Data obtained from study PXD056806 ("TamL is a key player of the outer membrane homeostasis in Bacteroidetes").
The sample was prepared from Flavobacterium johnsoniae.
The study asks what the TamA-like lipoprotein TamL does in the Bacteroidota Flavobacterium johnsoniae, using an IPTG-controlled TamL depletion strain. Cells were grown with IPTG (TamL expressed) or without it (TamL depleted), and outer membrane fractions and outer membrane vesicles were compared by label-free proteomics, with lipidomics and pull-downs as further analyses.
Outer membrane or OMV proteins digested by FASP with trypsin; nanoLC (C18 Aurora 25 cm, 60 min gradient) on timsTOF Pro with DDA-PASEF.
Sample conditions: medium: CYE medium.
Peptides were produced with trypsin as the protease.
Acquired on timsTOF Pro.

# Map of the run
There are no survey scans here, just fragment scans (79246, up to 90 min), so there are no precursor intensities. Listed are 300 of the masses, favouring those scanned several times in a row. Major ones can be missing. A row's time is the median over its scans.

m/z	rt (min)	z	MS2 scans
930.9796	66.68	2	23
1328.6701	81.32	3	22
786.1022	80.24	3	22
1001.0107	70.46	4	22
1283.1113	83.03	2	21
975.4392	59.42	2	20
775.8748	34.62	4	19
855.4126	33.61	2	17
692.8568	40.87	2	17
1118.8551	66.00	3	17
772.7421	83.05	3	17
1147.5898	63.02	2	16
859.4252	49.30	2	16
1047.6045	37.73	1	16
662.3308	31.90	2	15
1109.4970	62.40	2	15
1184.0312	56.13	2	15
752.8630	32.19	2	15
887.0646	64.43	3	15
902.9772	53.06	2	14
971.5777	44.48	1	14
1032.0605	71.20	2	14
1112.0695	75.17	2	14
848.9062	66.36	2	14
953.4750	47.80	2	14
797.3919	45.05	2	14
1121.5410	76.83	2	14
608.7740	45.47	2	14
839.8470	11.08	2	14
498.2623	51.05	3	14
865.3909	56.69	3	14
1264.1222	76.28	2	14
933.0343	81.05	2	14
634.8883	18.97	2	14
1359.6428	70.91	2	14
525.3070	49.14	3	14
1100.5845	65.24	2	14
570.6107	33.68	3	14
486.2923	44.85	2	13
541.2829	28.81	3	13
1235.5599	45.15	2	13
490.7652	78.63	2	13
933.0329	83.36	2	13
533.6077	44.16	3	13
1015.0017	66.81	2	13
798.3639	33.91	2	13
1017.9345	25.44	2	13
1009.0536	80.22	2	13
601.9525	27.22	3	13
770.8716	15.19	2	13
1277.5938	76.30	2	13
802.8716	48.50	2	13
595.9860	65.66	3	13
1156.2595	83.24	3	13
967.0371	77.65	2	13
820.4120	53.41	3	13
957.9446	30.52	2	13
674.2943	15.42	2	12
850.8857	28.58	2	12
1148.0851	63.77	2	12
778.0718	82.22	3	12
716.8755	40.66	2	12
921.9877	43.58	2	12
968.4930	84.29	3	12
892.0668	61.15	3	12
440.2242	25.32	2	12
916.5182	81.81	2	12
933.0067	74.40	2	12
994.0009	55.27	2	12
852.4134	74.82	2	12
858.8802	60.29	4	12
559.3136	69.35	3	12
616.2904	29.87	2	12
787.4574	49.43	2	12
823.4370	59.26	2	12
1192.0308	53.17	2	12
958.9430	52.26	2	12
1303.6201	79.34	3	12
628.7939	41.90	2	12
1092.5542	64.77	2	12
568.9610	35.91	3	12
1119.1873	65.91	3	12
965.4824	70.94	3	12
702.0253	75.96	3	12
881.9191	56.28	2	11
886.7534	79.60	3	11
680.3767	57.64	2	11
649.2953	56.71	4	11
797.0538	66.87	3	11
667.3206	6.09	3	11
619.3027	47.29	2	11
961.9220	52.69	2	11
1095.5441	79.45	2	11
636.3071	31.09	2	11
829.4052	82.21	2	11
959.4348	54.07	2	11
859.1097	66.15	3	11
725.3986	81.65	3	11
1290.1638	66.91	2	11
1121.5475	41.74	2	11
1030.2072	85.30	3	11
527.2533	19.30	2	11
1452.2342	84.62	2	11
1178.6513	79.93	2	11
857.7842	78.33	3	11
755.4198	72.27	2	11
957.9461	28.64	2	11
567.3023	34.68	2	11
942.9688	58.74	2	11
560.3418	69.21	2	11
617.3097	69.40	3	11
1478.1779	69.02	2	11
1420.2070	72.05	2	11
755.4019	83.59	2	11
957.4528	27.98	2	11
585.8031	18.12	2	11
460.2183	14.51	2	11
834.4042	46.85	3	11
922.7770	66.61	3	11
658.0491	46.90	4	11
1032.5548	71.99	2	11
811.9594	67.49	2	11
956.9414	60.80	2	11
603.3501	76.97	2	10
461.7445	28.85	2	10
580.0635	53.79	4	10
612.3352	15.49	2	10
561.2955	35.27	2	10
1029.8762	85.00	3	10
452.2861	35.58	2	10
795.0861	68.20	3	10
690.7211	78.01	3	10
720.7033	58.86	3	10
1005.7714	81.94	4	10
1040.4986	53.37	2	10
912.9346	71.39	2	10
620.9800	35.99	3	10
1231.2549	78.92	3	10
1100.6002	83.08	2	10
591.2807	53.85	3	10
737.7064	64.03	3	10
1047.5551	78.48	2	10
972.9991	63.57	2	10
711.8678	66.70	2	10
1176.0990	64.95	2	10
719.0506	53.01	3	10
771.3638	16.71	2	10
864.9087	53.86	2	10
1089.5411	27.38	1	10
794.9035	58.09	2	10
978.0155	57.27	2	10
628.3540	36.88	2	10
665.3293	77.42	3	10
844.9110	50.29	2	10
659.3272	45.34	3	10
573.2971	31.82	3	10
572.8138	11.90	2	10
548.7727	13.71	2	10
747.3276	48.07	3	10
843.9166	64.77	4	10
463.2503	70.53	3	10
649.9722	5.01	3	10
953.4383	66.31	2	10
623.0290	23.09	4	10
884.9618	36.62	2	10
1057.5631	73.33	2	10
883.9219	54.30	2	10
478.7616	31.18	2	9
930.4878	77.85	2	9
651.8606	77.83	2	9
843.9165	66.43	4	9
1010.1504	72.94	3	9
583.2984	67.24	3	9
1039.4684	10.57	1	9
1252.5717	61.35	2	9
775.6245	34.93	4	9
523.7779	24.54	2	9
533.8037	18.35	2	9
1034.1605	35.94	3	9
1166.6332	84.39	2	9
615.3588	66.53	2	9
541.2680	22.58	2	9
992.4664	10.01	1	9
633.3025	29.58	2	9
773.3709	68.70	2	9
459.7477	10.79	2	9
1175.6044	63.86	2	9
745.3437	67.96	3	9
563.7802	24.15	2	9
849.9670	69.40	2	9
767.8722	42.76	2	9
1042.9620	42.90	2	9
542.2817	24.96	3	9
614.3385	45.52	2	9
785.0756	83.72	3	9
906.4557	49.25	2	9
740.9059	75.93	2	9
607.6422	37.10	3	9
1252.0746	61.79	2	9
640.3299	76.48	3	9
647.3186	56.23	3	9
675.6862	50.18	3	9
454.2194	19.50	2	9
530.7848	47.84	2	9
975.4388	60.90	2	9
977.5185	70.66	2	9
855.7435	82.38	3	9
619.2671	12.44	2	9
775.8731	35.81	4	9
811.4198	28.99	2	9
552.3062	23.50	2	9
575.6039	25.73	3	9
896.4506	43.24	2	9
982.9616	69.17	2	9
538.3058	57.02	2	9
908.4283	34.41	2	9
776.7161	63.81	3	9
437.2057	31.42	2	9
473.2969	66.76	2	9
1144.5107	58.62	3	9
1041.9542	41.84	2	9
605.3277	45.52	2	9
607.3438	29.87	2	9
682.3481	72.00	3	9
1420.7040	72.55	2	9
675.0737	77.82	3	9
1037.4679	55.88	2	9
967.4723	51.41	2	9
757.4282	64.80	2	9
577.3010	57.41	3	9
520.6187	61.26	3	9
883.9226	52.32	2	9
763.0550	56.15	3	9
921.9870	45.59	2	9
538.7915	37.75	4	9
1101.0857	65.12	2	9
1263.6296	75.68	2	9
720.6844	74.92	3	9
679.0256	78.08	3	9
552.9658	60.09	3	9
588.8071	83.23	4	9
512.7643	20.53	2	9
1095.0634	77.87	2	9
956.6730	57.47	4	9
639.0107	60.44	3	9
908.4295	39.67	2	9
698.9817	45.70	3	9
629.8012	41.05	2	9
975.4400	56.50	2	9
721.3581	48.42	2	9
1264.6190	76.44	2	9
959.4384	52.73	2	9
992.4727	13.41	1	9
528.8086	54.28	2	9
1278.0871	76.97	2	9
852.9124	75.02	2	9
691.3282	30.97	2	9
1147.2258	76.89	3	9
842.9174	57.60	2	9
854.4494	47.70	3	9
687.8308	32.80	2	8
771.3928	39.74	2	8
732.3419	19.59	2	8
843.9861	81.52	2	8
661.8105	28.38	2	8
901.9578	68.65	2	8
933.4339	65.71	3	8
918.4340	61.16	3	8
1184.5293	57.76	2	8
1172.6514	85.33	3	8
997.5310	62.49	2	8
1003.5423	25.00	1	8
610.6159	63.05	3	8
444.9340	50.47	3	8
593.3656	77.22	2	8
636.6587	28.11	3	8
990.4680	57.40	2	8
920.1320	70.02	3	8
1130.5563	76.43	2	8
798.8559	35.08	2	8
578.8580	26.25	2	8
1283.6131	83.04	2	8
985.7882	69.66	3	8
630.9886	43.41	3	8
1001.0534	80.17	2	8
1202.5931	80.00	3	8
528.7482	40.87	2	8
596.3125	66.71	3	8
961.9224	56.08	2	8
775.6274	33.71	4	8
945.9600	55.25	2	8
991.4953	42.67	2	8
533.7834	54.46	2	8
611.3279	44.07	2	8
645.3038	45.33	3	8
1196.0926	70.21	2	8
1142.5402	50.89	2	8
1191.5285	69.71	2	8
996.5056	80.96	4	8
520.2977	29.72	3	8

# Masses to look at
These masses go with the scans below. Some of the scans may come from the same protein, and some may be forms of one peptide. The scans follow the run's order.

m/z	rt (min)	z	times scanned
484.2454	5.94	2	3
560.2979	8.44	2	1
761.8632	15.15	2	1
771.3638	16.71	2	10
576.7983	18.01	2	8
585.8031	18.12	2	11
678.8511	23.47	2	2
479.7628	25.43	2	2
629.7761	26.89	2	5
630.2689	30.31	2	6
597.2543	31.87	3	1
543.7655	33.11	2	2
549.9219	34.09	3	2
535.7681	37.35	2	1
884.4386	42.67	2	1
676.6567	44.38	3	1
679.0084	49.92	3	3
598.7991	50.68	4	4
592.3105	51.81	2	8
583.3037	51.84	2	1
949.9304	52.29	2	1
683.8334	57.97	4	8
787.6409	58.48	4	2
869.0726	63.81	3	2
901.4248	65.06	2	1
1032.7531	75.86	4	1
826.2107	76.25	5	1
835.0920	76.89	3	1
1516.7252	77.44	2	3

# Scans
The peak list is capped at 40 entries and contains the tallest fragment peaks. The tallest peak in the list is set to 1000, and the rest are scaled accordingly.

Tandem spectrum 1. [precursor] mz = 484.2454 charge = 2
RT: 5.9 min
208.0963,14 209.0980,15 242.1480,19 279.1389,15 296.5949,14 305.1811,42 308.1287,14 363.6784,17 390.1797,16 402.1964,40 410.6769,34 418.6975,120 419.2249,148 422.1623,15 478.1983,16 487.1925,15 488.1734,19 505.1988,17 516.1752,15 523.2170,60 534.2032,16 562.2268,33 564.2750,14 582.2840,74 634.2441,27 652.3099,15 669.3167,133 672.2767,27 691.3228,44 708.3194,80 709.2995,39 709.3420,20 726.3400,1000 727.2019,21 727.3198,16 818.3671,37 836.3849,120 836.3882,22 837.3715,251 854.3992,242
Fragment assignments: 305.18 y3 +TGK, 419.22 y4 +N, 582.28 y5 +Y, 669.32 y6 +S, 726.34 y7 +G, 363.68 y7++, 854.40 y8 +Q, 242.15 b2 +IQ, 402.20 y4-NH3, 564.28 y5-H2O, 708.32 y7-H2O, 836.39 y8-H2O, 837.37 y8-NH3, 418.70 y8-H2O++
ID: IQGSYNTGK 0.99

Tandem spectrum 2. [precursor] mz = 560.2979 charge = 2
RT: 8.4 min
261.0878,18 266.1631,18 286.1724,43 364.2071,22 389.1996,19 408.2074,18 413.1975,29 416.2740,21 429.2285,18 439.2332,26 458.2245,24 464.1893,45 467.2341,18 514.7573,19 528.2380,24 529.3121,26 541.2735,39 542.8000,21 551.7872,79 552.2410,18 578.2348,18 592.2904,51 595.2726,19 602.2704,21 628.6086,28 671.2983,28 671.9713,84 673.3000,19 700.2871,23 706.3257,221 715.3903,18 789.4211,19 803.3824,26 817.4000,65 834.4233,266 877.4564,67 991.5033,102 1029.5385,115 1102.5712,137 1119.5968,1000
Fragment assignments: 286.17 y3 +PVA, 877.46 y7, 439.23 y7++, 991.50 y8 +N, 706.33 b5, 834.42 b6 +K, 552.24 b4-NH3, 817.40 b6-NH3, 551.79 p-NH3++, 1119.60 p, 464.19 internal YYH, 578.23 internal NYYH, 592.29 internal YYHK
ID: KNYYHKPVA 0.95

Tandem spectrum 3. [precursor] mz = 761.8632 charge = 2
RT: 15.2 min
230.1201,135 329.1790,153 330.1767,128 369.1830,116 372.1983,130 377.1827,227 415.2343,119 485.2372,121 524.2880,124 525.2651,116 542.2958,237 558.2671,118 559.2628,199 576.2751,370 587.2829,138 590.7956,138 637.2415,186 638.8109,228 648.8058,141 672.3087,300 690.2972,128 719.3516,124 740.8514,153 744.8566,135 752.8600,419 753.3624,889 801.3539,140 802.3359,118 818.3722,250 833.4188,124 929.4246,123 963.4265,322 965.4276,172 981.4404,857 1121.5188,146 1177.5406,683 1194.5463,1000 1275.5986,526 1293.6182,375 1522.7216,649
Fragment assignments: 576.28 y6, 818.37 y8 +QN, 981.44 y9 +Y, 1194.55 y12 +GGV, 1293.62 y13 +V, 329.18 b3 +TQV, 542.30 b6 +GGV, 833.42 b8 +YQ, 1121.52 b11 +NSS, 558.27 y6-H2O, 672.31 y7-H2O, 801.35 y8-NH3, 963.43 y9-H2O, 1177.54 y12-NH3, 1275.60 y13-H2O, 638.81 y13-NH3++, 369.18 b4-NH3, 524.29 b6-H2O, 525.27 b6-NH3, 752.86 p-H2O++, 753.36 p-NH3++, 1522.72 p, 377.18 internal GGVY
ID: TQVGGVYQNSSST[-18.0106]GR 0.30; else TQVGGVYQNSSS[-18.0106]TGR 0.20; else TQVGGVYQNSS[-18.0106]STGR 0.20; else TQVGGVYQNS[-18.0106]SSTGR 0.20
These differ only in where the modification sits.

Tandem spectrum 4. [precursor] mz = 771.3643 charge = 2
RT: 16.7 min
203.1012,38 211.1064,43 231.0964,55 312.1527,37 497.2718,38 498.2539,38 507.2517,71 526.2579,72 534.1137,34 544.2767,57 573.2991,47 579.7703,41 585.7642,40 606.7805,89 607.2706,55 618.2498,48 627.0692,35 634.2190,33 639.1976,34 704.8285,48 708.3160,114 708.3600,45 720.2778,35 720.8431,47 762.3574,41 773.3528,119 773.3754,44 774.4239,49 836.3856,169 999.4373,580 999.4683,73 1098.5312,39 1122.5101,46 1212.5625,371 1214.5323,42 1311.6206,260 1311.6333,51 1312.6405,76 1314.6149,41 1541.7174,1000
Fragment assignments: 507.25 y5, 708.32 y7 +NS, 836.39 y8 +Q, 999.44 y9 +Y, 1098.53 y10 +V, 1212.56 y12 +GG, 606.78 y12++, 1311.63 y13 +V, 720.84 y14++ +Q[+0.9840], 231.10 b2 +TQ[+0.9840], 1122.51 b11, 312.15 b3-H2O, 526.26 b6-NH3, 203.10 a2, 762.36 p-H2O++, 1541.72 p, 1312.64 y13 isotope
ID: TQ[+0.9840]VGGVYQNSSSTGR 0.99

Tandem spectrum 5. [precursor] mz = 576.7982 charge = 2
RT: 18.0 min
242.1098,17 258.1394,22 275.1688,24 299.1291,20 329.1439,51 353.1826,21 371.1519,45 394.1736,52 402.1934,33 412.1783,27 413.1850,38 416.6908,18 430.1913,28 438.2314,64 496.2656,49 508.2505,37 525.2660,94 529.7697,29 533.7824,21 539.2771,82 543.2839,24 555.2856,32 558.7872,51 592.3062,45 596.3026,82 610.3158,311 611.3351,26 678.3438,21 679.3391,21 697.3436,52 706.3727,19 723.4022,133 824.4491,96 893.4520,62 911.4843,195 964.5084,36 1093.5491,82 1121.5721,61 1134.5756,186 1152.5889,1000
Fragment assignments: 275.17 y2 +QK, 438.23 y3 +Y, 539.28 y4 +T, 610.32 y5 +A, 723.40 y6 +I, 824.45 y7 +T, 911.48 y8 +S, 242.11 b3 +ST[-18.0106]A, 329.14 b4 +S, 430.19 b5 +T, 543.28 b6 +I, 258.14 y2-NH3, 592.31 y5-H2O, 706.37 y6-NH3, 893.45 y8-H2O, 964.51 y9-H2O, 412.18 b5-H2O, 525.27 b6-H2O, 596.30 b7-H2O, 697.34 b8-H2O, 402.19 a5, 1152.59 p
ID: ST[-18.0106]ASTIATYQK 0.50; else S[-18.0106]TASTIATYQK 0.35
These differ only in where the modification sits.

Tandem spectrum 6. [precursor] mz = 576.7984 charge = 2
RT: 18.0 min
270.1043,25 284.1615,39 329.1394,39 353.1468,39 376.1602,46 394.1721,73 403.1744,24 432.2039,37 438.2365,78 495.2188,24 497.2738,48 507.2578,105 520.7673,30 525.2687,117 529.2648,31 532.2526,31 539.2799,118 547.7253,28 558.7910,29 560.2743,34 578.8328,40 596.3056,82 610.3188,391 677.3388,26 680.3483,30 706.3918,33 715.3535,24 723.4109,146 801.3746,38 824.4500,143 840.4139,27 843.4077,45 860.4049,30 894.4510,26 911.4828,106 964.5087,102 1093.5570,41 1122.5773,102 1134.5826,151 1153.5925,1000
Fragment assignments: 438.24 y3 +YQK, 539.28 y4 +T, 610.32 y5 +A, 723.41 y6 +I, 824.45 y7 +T, 911.48 y8 +S, 329.14 b4, 715.35 b8, 894.45 y8-NH3, 964.51 y9-H2O, 525.27 b6-H2O, 596.31 b7-H2O, 860.40 b9-H2O
ID: ST[-18.0106]ASTIATYQK 0.50; else S[-18.0106]TASTIATYQK 0.35
These differ only in where the modification sits.

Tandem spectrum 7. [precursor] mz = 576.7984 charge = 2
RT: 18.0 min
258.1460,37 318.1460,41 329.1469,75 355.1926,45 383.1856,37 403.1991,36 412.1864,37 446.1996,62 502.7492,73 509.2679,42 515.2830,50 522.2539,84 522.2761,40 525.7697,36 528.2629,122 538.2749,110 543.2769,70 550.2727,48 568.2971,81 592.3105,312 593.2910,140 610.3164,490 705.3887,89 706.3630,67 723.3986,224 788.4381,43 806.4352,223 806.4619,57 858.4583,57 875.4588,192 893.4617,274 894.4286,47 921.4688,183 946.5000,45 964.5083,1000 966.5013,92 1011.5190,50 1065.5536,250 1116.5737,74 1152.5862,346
Fragment assignments: nothing assigned
ID: unknown

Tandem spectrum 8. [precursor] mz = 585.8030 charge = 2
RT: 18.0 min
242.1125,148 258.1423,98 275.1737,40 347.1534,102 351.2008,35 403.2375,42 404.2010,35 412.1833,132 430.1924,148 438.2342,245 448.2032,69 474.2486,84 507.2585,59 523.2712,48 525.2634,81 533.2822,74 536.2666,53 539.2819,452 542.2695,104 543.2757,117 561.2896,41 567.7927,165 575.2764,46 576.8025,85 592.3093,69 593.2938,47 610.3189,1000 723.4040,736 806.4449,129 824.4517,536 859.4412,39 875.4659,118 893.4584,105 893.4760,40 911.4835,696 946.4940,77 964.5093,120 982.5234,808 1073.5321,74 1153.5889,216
Fragment assignments: 275.17 y2 +QK, 438.23 y3 +Y, 539.28 y4 +T, 610.32 y5 +A, 723.40 y6 +I, 824.45 y7 +T, 911.48 y8 +S, 982.52 y9 +A, 347.15 b4, 448.20 b5 +T, 561.29 b6 +I, 258.14 y2-NH3, 592.31 y5-H2O, 593.29 y5-NH3, 806.44 y7-H2O, 893.48 y8-H2O, 964.51 y9-H2O, 533.28 y10-H2O++, 242.11 b3-H2O, 430.19 b5-H2O, 543.28 b6-H2O, 576.80 p-H2O++
ID: STASTIATYQK 0.99

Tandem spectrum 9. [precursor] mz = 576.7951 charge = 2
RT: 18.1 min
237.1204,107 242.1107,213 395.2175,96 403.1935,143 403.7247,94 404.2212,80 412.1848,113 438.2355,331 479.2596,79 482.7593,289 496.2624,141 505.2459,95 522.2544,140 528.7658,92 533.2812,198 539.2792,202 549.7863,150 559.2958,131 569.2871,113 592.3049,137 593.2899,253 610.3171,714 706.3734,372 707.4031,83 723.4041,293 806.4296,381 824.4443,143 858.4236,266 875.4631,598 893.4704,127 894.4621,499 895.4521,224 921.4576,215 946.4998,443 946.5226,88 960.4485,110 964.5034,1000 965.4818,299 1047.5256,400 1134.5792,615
Relative to scan 8, this peptide measures about 18.02 Da lighter. The peaks in common include that scan's y3, y4, y5 and y6. Shifted by that mass: scan 8's y7 to 806.43, y8 to 893.47, y9 to 964.50.
Fragment assignments: 438.24 y3 +YQK, 539.28 y4 +T, 610.32 y5 +A, 723.40 y6 +I, 806.43 y7 +T[-18.0106], 403.72 y7++, 893.47 y8 +S, 964.50 y9 +A, 482.76 y9++, 533.28 y10++ +T, 522.25 y4-NH3, 592.30 y5-H2O, 593.29 y5-NH3, 706.37 y6-NH3, 395.22 y7-NH3++, 875.46 y8-H2O, 946.50 y9-H2O, 242.11 b3-H2O, 412.18 b5-H2O
ID: STAST[-18.0106]IATYQK 0.65; else STAS[-18.0106]TIATYQK 0.20
These differ only in where the modification sits.

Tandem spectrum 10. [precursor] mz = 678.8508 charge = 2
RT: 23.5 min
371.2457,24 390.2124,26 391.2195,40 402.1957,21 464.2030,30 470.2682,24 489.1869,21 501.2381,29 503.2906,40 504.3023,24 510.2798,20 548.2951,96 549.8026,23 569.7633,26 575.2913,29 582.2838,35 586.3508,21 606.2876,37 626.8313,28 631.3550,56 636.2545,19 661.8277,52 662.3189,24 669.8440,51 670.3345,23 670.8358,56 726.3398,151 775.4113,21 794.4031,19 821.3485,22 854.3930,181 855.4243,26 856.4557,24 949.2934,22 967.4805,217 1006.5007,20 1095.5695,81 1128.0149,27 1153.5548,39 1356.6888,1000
Compared with scan 1, the neutral mass is about 389.21 Da heavier. Shared peaks include scan 1's y5, y7 and y8. Shifted by that mass: that scan's b2 to 631.36 (b5 here).
Fragment assignments: 582.28 y5, 726.34 y7 +GS, 854.39 y8 +Q, 967.48 y9 +I, 1095.57 y10 +K, 548.30 y10++, 390.21 b3 +NFK, 503.29 b4 +I, 631.36 b5 +Q, 775.41 b7 +GS, 1153.55 b10 +YNT, 402.20 y4-NH3, 669.84 p-H2O++, 670.33 p-NH3++, 1356.69 p
ID: NFKIQGSYNTGK 0.99

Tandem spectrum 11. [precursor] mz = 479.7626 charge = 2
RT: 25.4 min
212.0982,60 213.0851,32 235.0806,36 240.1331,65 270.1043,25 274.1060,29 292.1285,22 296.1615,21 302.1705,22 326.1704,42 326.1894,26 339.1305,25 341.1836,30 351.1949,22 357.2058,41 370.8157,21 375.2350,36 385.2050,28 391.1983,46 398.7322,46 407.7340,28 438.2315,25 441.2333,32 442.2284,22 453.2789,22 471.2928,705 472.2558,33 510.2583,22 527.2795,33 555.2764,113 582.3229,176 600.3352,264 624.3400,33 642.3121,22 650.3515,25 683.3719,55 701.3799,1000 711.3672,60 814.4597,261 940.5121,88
Fragment assignments: 471.29 y4, 600.34 y5 +E, 701.38 y6 +T, 351.19 y6++, 814.46 y7 +L, 407.73 y7++, 453.28 y4-H2O, 582.32 y5-H2O, 683.37 y6-H2O, 398.73 y7-H2O++, 240.13 b3-H2O, 341.18 b4-H2O, 302.17 internal SLT, 441.23 internal LTEP
ID: GSLTEPNIK 0.99

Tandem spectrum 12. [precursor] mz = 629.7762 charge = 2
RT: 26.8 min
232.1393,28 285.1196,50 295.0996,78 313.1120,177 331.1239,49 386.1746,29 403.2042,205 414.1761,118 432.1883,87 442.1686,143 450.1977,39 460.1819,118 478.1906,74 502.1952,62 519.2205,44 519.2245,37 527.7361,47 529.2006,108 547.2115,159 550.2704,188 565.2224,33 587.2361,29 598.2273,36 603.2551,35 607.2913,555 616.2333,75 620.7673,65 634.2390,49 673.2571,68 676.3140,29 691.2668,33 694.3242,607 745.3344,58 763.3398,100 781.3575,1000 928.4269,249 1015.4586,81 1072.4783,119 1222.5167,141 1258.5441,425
Fragment assignments: 232.14 y2 +GR, 403.20 y4 +GN, 550.27 y5 +F, 607.29 y6 +G, 694.32 y7 +S, 781.36 y8 +S, 928.43 y9 +F, 1015.46 y10 +S, 1072.48 y11 +G, 331.12 b4, 478.19 b5 +F, 565.22 b6 +S, 386.17 y4-NH3, 676.31 y7-H2O, 763.34 y8-H2O, 527.74 y11-H2O++, 313.11 b4-H2O, 460.18 b5-H2O, 547.21 b6-H2O, 634.24 b7-H2O, 691.27 b8-H2O, 450.20 a5, 620.77 p-H2O++, 1258.54 p
ID: EGGSFSSGFGNGR 0.99

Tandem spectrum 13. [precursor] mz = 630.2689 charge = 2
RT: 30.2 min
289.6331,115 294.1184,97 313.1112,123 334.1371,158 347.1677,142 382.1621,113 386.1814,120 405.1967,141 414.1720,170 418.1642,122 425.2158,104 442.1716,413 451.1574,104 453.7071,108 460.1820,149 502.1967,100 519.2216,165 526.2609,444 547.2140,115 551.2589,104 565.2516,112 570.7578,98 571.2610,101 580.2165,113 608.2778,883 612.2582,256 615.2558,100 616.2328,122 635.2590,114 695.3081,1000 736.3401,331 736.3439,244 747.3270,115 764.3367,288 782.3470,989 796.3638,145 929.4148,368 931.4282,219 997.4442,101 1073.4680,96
Against scan 12, this peptide measures about 0.99 Da heavier. Shifted by that mass: scan 12's y5 to 551.26, y6 to 608.28, y7 to 695.31, y8 to 782.35, y9 to 929.41.
Fragment assignments: 347.17 y3 +N[+0.9840]GR, 551.26 y5 +FG, 608.28 y6 +G, 695.31 y7 +S, 782.35 y8 +S, 929.41 y9 +F, 1073.47 y11 +GS, 386.18 y4-H2O, 764.34 y8-H2O, 313.11 b4-H2O, 460.18 b5-H2O, 547.21 b6-H2O
ID: EGGSFSSGFGN[+0.9840]GR 0.90

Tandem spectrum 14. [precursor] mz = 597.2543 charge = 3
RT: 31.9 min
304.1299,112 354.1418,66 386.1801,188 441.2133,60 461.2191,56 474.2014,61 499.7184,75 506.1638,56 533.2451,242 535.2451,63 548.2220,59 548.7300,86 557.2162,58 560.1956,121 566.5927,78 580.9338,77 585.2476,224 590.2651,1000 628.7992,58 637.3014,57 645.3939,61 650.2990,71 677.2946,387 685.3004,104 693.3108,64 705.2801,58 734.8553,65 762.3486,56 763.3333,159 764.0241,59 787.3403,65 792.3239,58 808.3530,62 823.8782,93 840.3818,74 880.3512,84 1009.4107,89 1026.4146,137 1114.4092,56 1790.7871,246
Fragment assignments: 386.18 y4, 533.25 y5 +F, 590.27 y6 +G, 677.29 y7 +S, 499.72 y10++ +SFS, 685.30 y14++, 808.35 y16++ +DM, 792.32 b8, 1026.41 b10 +SF, 1009.41 b10-NH3, 548.22 b11-H2O++
ID: SSDMKEGGSFSSGFGN[-17.0265]GR 0.35

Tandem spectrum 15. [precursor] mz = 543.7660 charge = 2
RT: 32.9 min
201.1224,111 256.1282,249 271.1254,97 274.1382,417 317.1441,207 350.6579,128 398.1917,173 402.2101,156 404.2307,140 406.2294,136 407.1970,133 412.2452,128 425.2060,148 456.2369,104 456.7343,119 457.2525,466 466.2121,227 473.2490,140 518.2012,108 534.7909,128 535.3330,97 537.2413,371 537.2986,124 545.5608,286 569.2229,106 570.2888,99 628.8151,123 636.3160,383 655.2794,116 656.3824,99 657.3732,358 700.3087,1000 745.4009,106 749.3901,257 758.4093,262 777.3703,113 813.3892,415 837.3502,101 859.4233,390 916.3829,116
Fragment assignments: 466.21 y4, 537.24 y5 +A, 700.31 y6 +Y, 350.66 y6++, 813.39 y7 +L, 407.20 y7++, 456.73 y8++ +V, 274.14 b3 +SSV, 402.21 y4-CH4SO, 473.25 y5-CH4SO, 749.39 y7-CH4SO, 398.19 y7-H2O++, 256.13 b3-H2O
ID: SSVLYASM[+15.9949]GR 0.99

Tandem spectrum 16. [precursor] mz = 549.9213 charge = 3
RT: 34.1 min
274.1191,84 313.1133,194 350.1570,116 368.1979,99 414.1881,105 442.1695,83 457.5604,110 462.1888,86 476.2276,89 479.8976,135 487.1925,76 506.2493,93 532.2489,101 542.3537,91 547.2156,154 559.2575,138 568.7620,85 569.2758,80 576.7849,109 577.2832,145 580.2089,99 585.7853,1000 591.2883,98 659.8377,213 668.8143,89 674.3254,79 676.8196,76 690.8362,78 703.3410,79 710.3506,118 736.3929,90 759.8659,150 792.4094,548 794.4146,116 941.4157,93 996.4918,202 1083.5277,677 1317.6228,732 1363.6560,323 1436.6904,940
Against scan 12, the neutral mass is about 389.20 Da heavier. Moved by the same mass: that scan's y4 to 792.41 (y7 here), y6 to 996.49 (y9 here), y7 to 1083.53 (y10 here), y9 to 1317.62 (y12 here).
Fragment assignments: 368.20 y6++, 792.41 y7 +G, 996.49 y9 +GF, 1083.53 y10 +S, 585.79 y11++ +S, 1317.62 y12 +F, 759.87 y15++ +GGS, 576.78 y11-H2O++, 313.11 b4-H2O, 547.22 b6-H2O, 577.28 y11-H2O++ isotope
ID: EGGSFSSGFGNGRNFK 0.90

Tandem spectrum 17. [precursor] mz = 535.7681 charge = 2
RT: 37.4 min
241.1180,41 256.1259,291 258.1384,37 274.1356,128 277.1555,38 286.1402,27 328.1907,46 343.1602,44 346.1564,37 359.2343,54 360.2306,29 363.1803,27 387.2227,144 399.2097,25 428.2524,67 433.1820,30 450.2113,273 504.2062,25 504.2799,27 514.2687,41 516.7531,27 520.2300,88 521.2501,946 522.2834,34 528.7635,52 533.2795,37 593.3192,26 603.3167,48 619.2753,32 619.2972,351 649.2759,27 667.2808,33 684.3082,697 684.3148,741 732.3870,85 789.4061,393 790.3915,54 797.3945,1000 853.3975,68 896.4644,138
Compared with scan 15, the neutral mass is about 16.00 Da lighter. Recurring here: scan 15's b3. Shifted by that mass: that scan's y4 to 450.21, y5 to 521.25, y6 to 684.31, y7 to 797.39.
Fragment assignments: 363.18 y3 +MGR, 450.21 y4 +S, 521.25 y5 +A, 684.31 y6 +Y, 797.39 y7 +L, 896.46 y8 +V, 274.14 b3 +SSV, 387.22 b4 +L, 346.16 y3-NH3, 433.18 y4-NH3, 667.28 y6-NH3, 256.13 b3-H2O, 603.32 b6-H2O, 277.16 internal LY
ID: SSVLYASMGR 0.99

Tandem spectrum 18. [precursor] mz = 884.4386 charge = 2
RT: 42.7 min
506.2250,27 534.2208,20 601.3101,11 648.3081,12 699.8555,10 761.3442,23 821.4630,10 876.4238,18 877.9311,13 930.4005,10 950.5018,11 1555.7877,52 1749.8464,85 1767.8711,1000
Fragment assignments: 821.46 y6, 950.50 y7 +E, 1555.79 y13, 534.22 b5, 761.34 b7 +LN, 506.23 a5, 1767.87 p
ID: PDTGYLNGEQYNIRK 0.90

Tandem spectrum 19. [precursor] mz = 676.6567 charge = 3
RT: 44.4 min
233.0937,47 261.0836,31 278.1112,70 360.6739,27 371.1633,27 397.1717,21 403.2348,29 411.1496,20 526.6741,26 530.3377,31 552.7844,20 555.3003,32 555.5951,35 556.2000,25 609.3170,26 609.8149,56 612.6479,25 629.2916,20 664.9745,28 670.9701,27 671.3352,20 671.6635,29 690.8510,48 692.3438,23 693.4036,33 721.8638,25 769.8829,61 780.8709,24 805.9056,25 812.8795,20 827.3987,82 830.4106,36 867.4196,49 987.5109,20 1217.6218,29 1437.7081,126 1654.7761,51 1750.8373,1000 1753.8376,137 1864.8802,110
Fragment assignments: 530.34 y4, 693.40 y5 +Y, 1217.62 y10, 609.32 y10++, 690.85 y11++ +Y, 1437.71 y12 +G, 769.88 y13++ +T, 827.40 y14++ +D, 1750.84 y15 +P, 1864.88 y16 +N, 278.11 b2 +YN, 867.42 y15-NH3++, 261.08 b2-NH3, 670.97 p-NH3+++, 397.17 internal LN[-17.0265]GE
ID: YNPDTGYLN[-17.0265]GEQYNIRK 0.45; else YNPDTGYLNGEQ[-17.0265]YNIRK 0.25
These differ only in where the modification sits.

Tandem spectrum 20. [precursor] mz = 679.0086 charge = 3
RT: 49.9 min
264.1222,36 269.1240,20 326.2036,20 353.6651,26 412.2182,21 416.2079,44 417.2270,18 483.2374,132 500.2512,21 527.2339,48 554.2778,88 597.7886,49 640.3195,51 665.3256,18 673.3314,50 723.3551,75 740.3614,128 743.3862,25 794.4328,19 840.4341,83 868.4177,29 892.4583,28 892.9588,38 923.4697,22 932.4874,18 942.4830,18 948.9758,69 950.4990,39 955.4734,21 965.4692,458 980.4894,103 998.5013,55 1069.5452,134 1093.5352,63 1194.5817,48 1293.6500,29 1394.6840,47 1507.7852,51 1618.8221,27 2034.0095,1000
Fragment assignments: 417.23 y3 +NQR, 554.28 y4 +H, 740.36 y5 +W, 868.42 y6 +Q, 965.47 y7 +P, 483.24 y7++, 1093.54 y9 +GA, 1194.58 y10 +T, 597.79 y10++, 1293.65 y11 +V, 1394.68 y12 +T, 1507.79 y13 +L, 948.98 y16++ +NFQ, 527.23 b4, 264.12 b4++, 640.32 b5 +L, 840.43 b7 +TV, 998.50 b9 +TG, 1069.55 b10 +A, 1618.82 y14-NH3, 723.36 b6-H2O, 923.47 b8-H2O, 980.49 b9-H2O, 2034.01 p
ID: HNFQLTVTGAPQWHNQR as its M+1 isotope 0.90

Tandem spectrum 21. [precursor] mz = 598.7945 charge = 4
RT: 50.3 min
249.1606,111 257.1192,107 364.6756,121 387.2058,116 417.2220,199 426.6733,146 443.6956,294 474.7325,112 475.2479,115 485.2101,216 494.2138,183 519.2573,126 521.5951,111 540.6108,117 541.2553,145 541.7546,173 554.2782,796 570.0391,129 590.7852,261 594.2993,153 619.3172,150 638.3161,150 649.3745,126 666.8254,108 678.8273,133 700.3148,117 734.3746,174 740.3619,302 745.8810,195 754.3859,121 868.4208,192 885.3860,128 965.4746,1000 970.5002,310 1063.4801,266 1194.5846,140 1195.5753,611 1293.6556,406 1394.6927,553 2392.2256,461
Fragment assignments: 417.22 y3 +NQR, 554.28 y4 +H, 740.36 y5 +W, 868.42 y6 +Q, 965.47 y7 +P, 1194.58 y10 +TGA, 1293.66 y11 +V, 1394.69 y12 +T, 754.39 y13++ +L, 885.39 b7, 678.83 b12++, 474.73 y7-NH3++, 638.32 y11-H2O++, 745.88 y13-NH3++, 541.26 b9-H2O++, 541.75 b9-NH3++, 590.79 b10-H2O++, 594.30 p-H2O++++
ID: NDKHN[+0.9840]FQLTVTGAPQWHNQR 0.45; else NDKHNFQ[+0.9840]LTVTGAPQWHNQR 0.25; else N[+0.9840]DKHNFQLTVTGAPQWHNQR 0.20
These differ only in where the modification sits.

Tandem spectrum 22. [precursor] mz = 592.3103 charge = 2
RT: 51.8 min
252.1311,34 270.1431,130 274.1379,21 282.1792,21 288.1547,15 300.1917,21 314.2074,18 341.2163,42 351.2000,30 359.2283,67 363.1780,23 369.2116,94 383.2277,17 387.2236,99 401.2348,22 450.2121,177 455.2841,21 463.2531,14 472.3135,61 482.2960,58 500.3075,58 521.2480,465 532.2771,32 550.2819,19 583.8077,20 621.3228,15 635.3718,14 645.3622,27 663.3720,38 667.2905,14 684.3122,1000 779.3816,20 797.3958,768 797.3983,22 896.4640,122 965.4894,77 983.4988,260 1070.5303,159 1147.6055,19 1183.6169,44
Against scan 17, the neutral mass is about 113.08 Da heavier. Recurring here: that scan's y3, y4, y5, y6, y7 and y8. Moved by the same mass: scan 17's b3 to 387.22 (b4 here), b4 to 500.31 (b5 here).
Fragment assignments: 363.18 y3 +MGR, 450.21 y4 +S, 521.25 y5 +A, 684.31 y6 +Y, 797.40 y7 +L, 896.46 y8 +V, 983.50 y9 +S, 1070.53 y10 +S, 288.15 b3 +LSS, 387.22 b4 +V, 500.31 b5 +L, 663.37 b6 +Y, 667.29 y6-NH3, 779.38 y7-H2O, 965.49 y9-H2O, 270.14 b3-H2O, 369.21 b4-H2O, 482.30 b5-H2O, 645.36 b6-H2O, 359.23 a4, 472.31 a5, 635.37 a6, 1183.62 p, 274.14 internal SSV, 282.18 internal SVL-H2O, 300.19 internal SVL, 463.25 internal SVLY
ID: LSSVLYASMGR 0.99

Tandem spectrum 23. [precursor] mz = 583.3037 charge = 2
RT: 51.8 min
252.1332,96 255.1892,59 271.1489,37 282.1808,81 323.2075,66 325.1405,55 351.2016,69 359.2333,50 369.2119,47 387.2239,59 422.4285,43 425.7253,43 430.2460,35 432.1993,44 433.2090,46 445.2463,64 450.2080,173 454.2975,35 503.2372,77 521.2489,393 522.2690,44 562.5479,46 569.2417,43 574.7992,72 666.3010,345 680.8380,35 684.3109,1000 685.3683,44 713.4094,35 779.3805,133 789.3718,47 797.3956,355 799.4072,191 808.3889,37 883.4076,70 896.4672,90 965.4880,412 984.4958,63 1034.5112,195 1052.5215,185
Relative to scan 22, this peptide measures about 18.01 Da lighter. Shared peaks include that scan's y4, y5, y6, y7 and y8. Moved by the same mass: scan 22's b4 to 369.21, y9 to 965.49, y10 to 1052.52.
Fragment assignments: 450.21 y4, 521.25 y5 +A, 684.31 y6 +Y, 797.40 y7 +L, 896.47 y8 +V, 965.49 y9 +S[-18.0106], 1052.52 y10 +S, 369.21 b4, 432.20 y4-H2O, 503.24 y5-H2O, 666.30 y6-H2O, 779.38 y7-H2O, 1034.51 y10-H2O, 252.13 b3-H2O, 351.20 b4-H2O, 574.80 p-NH3++, 282.18 internal S[-18.0106]VL, 445.25 internal S[-18.0106]VLY
ID: LSS[-18.0106]VLYASMGR 0.90

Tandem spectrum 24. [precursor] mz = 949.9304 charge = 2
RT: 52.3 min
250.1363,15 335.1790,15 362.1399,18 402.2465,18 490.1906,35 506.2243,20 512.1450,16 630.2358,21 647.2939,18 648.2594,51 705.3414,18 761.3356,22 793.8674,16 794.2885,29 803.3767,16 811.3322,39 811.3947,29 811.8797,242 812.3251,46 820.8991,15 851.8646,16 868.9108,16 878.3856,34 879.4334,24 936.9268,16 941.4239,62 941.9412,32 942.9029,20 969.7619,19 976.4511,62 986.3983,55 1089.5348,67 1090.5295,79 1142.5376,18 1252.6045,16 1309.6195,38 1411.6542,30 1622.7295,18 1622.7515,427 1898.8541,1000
Fragment assignments: 402.25 y3 +NIR, 879.43 y7, 705.34 y12++, 811.39 y14++ +PD, 490.19 b4, 976.45 y8-NH3, 1089.53 y9-NH3, 1252.60 y10-NH3, 1309.62 y11-NH3, 941.42 p-NH3++, 1090.53 y9-NH3 isotope
ID: YNPDT[-18.0106]GYLNGEQYNIR 0.25

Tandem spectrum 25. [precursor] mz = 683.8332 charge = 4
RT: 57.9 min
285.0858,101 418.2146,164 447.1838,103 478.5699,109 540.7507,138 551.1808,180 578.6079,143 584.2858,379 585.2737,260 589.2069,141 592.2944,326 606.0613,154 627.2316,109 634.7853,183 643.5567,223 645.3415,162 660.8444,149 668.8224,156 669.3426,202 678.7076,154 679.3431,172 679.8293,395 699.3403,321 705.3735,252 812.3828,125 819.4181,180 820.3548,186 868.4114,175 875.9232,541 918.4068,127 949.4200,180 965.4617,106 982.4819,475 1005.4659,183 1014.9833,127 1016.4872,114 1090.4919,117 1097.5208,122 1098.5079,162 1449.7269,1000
Fragment assignments: 592.29 y5, 705.37 y6 +I, 819.42 y7 +N, 982.48 y8 +Y, 1097.52 y9 +D, 1449.73 b12, 875.92 b14++ +WD, 584.29 b14+++, 965.46 y8-NH3, 540.75 y9-NH3++, 1005.47 b16-H2O++, 679.34 p-H2O++++
ID: KNYYHKPVASFNWDYNINETTK 0.90

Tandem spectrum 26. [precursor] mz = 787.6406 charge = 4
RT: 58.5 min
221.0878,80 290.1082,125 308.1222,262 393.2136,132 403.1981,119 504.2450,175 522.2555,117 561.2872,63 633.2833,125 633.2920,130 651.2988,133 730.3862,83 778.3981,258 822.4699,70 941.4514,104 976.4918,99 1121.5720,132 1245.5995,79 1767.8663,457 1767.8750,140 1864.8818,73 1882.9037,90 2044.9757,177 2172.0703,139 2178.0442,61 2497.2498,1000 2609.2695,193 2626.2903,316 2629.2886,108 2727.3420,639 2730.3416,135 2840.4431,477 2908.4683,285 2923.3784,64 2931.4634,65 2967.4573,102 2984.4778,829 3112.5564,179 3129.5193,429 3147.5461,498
Fragment assignments: 1121.57 y9, 561.29 y9++, 778.40 y13++, 1767.87 y15 +PD, 941.45 y16++ +N, 2044.98 y17 +Y, 2497.25 y21, 2626.29 y22 +E, 2727.34 y23 +T, 2840.44 y24 +L, 976.49 y25+++ +S, 2984.48 y26 +G, 308.12 b3 +YGS, 522.26 b5 +LT, 651.30 b6 +E, 1864.88 y16-NH3, 2609.27 y22-NH3, 2967.46 y26-NH3, 403.20 b4-H2O, 504.25 b5-H2O, 633.29 b6-H2O, 3147.55 p, 730.39 internal PNIKYN
ID: YGSLTEPNIKYNPDTGYLNGEQYNIRK 0.90

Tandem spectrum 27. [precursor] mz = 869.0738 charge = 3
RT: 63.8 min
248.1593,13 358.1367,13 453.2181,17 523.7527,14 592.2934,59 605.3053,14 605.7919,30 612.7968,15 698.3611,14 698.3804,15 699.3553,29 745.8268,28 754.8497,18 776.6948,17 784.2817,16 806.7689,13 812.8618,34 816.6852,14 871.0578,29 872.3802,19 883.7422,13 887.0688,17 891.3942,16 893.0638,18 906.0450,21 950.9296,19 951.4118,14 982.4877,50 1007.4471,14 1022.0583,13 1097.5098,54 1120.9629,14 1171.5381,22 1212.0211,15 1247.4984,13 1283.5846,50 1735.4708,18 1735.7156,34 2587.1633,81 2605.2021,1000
Fragment assignments: 248.16 y2 +TK, 592.29 y5 +NET, 982.49 y8 +YNI, 1097.51 y9 +D, 1283.58 y10 +W, 754.85 b12++, 950.93 b15++ +DYN, 1007.45 b16++ +I, 2605.20 p
ID: N[+0.9840]YYHKPVASFNWDYNINETTK 0.45; else NYYHKPVASFN[+0.9840]WDYNINETTK 0.40
These differ only in where the modification sits.

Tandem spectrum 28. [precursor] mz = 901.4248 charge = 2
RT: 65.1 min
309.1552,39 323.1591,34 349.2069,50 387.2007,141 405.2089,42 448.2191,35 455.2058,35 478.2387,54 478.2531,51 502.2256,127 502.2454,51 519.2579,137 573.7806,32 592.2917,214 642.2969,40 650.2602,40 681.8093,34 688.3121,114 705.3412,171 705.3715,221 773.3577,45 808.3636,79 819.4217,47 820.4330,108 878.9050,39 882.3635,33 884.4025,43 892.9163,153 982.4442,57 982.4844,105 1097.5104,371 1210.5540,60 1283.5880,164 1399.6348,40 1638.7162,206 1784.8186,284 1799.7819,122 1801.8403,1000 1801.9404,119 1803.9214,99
Against scan 25, the neutral mass is about 930.47 Da lighter. The peaks in common include scan 25's y5, y6, y7, y8 and y9. Shifted by that mass: scan 25's b12 to 519.26 (b5 here).
Fragment assignments: 349.21 y3 +TTK, 478.25 y4 +E, 592.29 y5 +N, 705.37 y6 +I, 819.42 y7 +N, 982.48 y8 +Y, 1097.51 y9 +D, 1283.59 y10 +W, 642.30 y10++, 405.21 b4, 519.26 b5 +N, 705.34 b6 +W, 1210.55 b10, 387.20 b4-H2O, 502.23 b5-NH3, 688.31 b6-NH3, 1638.72 b14-NH3, 892.92 p-NH3++, 1801.84 p
ID: VASFNWDYNINETTK 0.99

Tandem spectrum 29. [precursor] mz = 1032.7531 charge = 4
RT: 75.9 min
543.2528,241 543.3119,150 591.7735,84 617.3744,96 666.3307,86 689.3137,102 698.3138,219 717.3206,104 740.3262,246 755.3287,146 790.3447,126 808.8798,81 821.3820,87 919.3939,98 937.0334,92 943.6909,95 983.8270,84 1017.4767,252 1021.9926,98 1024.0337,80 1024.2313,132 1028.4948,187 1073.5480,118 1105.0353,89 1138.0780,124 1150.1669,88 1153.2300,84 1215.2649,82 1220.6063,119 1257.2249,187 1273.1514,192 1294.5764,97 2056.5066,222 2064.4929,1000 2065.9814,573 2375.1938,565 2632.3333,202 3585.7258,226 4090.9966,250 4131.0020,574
Fragment assignments: 1073.55 y19++, 2375.19 y21 +TQ, 1273.15 y23++ +GI, 2632.33 y24 +S, 3585.73 y32, 543.25 b7, 755.33 b9 +DP, 1017.48 b11 +YV, 1294.58 b13 +YN, 1028.49 p-NH3++++, 2064.49 p++
ID: TGAGNAADPYVYNTTSGITQTSSIN[+0.9840]SHDWFGALINLNKK 0.20; else TGAGNAADPYVYNTTSGITQTSSINSHDWFGALINLN[+0.9840]KK 0.20; else TGAGNAADPYVYNTTSGITQTSSINSHDWFGALIN[+0.9840]LNKK 0.15
These differ only in where the modification sits.

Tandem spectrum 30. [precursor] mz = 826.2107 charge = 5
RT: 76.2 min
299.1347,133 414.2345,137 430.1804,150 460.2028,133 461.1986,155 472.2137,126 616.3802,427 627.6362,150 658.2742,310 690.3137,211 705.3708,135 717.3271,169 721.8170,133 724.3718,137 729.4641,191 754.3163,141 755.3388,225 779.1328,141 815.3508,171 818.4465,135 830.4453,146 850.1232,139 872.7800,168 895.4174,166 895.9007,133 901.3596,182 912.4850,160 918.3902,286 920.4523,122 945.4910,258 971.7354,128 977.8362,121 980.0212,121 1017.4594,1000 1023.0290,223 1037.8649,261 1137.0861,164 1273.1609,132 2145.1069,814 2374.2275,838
Fragment assignments: 616.38 y5, 729.46 y6 +I, 2145.11 y19, 1137.09 y20++ +Q, 2374.23 y21 +T, 472.21 b6, 658.27 b8 +AD, 755.34 b9 +P, 918.39 b10 +Y, 1017.46 b11 +V, 901.36 b10-NH3
ID: TGAGNAADPYVYNTTSGITQTSSINSHDWFGALINLNKK 0.90

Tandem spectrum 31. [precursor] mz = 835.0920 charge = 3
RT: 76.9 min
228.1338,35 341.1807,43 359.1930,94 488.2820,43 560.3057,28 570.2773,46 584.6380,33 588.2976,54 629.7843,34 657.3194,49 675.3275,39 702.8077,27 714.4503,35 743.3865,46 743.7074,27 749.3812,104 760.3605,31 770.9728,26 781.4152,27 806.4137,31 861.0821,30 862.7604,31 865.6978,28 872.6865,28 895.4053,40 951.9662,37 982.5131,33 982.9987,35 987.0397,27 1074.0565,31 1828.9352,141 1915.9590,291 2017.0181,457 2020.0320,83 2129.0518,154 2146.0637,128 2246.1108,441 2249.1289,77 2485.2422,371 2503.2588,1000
Fragment assignments: 488.28 y4, 714.45 y6 +LI, 1828.94 y16, 1915.96 y17 +S, 2017.02 y18 +T, 2246.11 y20 +TQ, 359.19 b4, 588.30 b6 +QT, 675.33 b7 +S, 895.41 b17++, 951.97 b18++ +L, 749.38 y13-NH3++, 341.18 b4-H2O, 570.28 b6-H2O, 657.32 b7-H2O, 560.31 a6, 2503.26 p, 228.13 internal IN
ID: SGITQTSSINSHDWFGALINLNK 0.90

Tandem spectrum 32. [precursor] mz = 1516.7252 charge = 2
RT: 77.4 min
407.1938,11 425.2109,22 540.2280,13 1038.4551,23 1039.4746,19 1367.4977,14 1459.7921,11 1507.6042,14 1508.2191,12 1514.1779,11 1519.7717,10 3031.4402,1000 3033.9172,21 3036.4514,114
Fragment assignments: 425.21 y3 +YDK, 540.23 y4 +D, 1038.46 y9, 407.19 y3-H2O, 3031.44 p
ID: GAGASATGGIGGNVYNSSVFLLPNGMVDYDK as its M+1 isotope 0.35; else GAGASATGGIGGN[+0.9840]VYNSSVFLLPNGMVDYDK 0.05; else GAGASATGGIGGNVYN[+0.9840]SSVFLLPNGMVDYDK 0.05

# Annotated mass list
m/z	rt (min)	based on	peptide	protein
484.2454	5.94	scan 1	IQGSYNTGK	SusC-like TonB-dependent receptor (A5FLZ8)
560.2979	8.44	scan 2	KNYYHKPVA	SusC-like TonB-dependent receptor (A5FLZ8)
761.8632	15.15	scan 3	TQVGGVYQNSSST[-18.0106]GR (site uncertain)	SusC-like TonB-dependent receptor (A5FLZ8)
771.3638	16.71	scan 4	TQ[+0.9840]VGGVYQNSSSTGR	SusC-like TonB-dependent receptor (A5FLZ8)
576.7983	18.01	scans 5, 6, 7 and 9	STAST[-18.0106]IATYQK (site uncertain)	SusC-like TonB-dependent receptor (A5FLZ8)
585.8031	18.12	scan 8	STASTIATYQK	SusC-like TonB-dependent receptor (A5FLZ8)
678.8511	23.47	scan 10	NFKIQGSYNTGK	SusC-like TonB-dependent receptor (A5FLZ8)
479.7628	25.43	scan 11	GSLTEPNIK	SusC-like TonB-dependent receptor (A5FLZ8)
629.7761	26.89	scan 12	EGGSFSSGFGNGR	SusC-like TonB-dependent receptor (A5FLZ8)
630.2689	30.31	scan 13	EGGSFSSGFGN[+0.9840]GR	SusC-like TonB-dependent receptor (A5FLZ8)
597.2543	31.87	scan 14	SSDMKEGGSFSSGFGN[-17.0265]GR (only a guess)	SusC-like TonB-dependent receptor (A5FLZ8), if the peptide is right
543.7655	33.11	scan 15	SSVLYASM[+15.9949]GR	SusC-like TonB-dependent receptor (A5FLZ8)
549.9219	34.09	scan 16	EGGSFSSGFGNGRNFK	SusC-like TonB-dependent receptor (A5FLZ8)
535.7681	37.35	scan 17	SSVLYASMGR	SusC-like TonB-dependent receptor (A5FLZ8)
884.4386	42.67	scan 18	PDTGYLNGEQYNIRK	SusC-like TonB-dependent receptor (A5FLZ8)
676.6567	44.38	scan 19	YNPDTGYLN[-17.0265]GEQYNIRK (only a guess)	SusC-like TonB-dependent receptor (A5FLZ8), if the peptide is right
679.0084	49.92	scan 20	HNFQLTVTGAPQWHNQR as its M+1 isotope	SusC-like TonB-dependent receptor (A5FLZ8)
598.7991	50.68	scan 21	NDKHN[+0.9840]FQLTVTGAPQWHNQR (site uncertain)	SusC-like TonB-dependent receptor (A5FLZ8)
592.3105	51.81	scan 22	LSSVLYASMGR	SusC-like TonB-dependent receptor (A5FLZ8)
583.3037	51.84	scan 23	LSS[-18.0106]VLYASMGR	SusC-like TonB-dependent receptor (A5FLZ8)
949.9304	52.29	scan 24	YNPDT[-18.0106]GYLNGEQYNIR (only a guess)	SusC-like TonB-dependent receptor (A5FLZ8), if the peptide is right
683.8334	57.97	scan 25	KNYYHKPVASFNWDYNINETTK	SusC-like TonB-dependent receptor (A5FLZ8)
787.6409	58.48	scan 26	YGSLTEPNIKYNPDTGYLNGEQYNIRK	SusC-like TonB-dependent receptor (A5FLZ8)
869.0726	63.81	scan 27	N[+0.9840]YYHKPVASFNWDYNINETTK (only a guess)	SusC-like TonB-dependent receptor (A5FLZ8), if the peptide is right
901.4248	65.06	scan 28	VASFNWDYNINETTK	SusC-like TonB-dependent receptor (A5FLZ8)
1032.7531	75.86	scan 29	TGAGNAADPYVYNTTSGITQTSSIN[+0.9840]SHDWFGALINLNKK (only a guess)	SusC-like TonB-dependent receptor (A5FLZ8), if the peptide is right
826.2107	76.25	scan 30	TGAGNAADPYVYNTTSGITQTSSINSHDWFGALINLNKK	SusC-like TonB-dependent receptor (A5FLZ8)
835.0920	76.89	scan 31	SGITQTSSINSHDWFGALINLNK	SusC-like TonB-dependent receptor (A5FLZ8)
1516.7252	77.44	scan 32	GAGASATGGIGGNVYNSSVFLLPNGMVDYDK as its M+1 isotope (only a guess)	SusC-like TonB-dependent receptor (A5FLZ8), if the peptide is right

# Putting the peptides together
- Scans 1, 2, 3, 4, 5, 8, 9, 10, 11, 12, 13, 15, 16, 17, 18, 20, 21, 22, 23, 25, 26, 28, 30 and 31: 18 peptides of SusC-like TonB-dependent receptor (Fjoh_0736, A5FLZ8). These scans cover residues 241-265, 305-394 and 446-499 of its 942 residues. Scans 6, 14, 19, 24, 27, 29 and 32 may belong here too.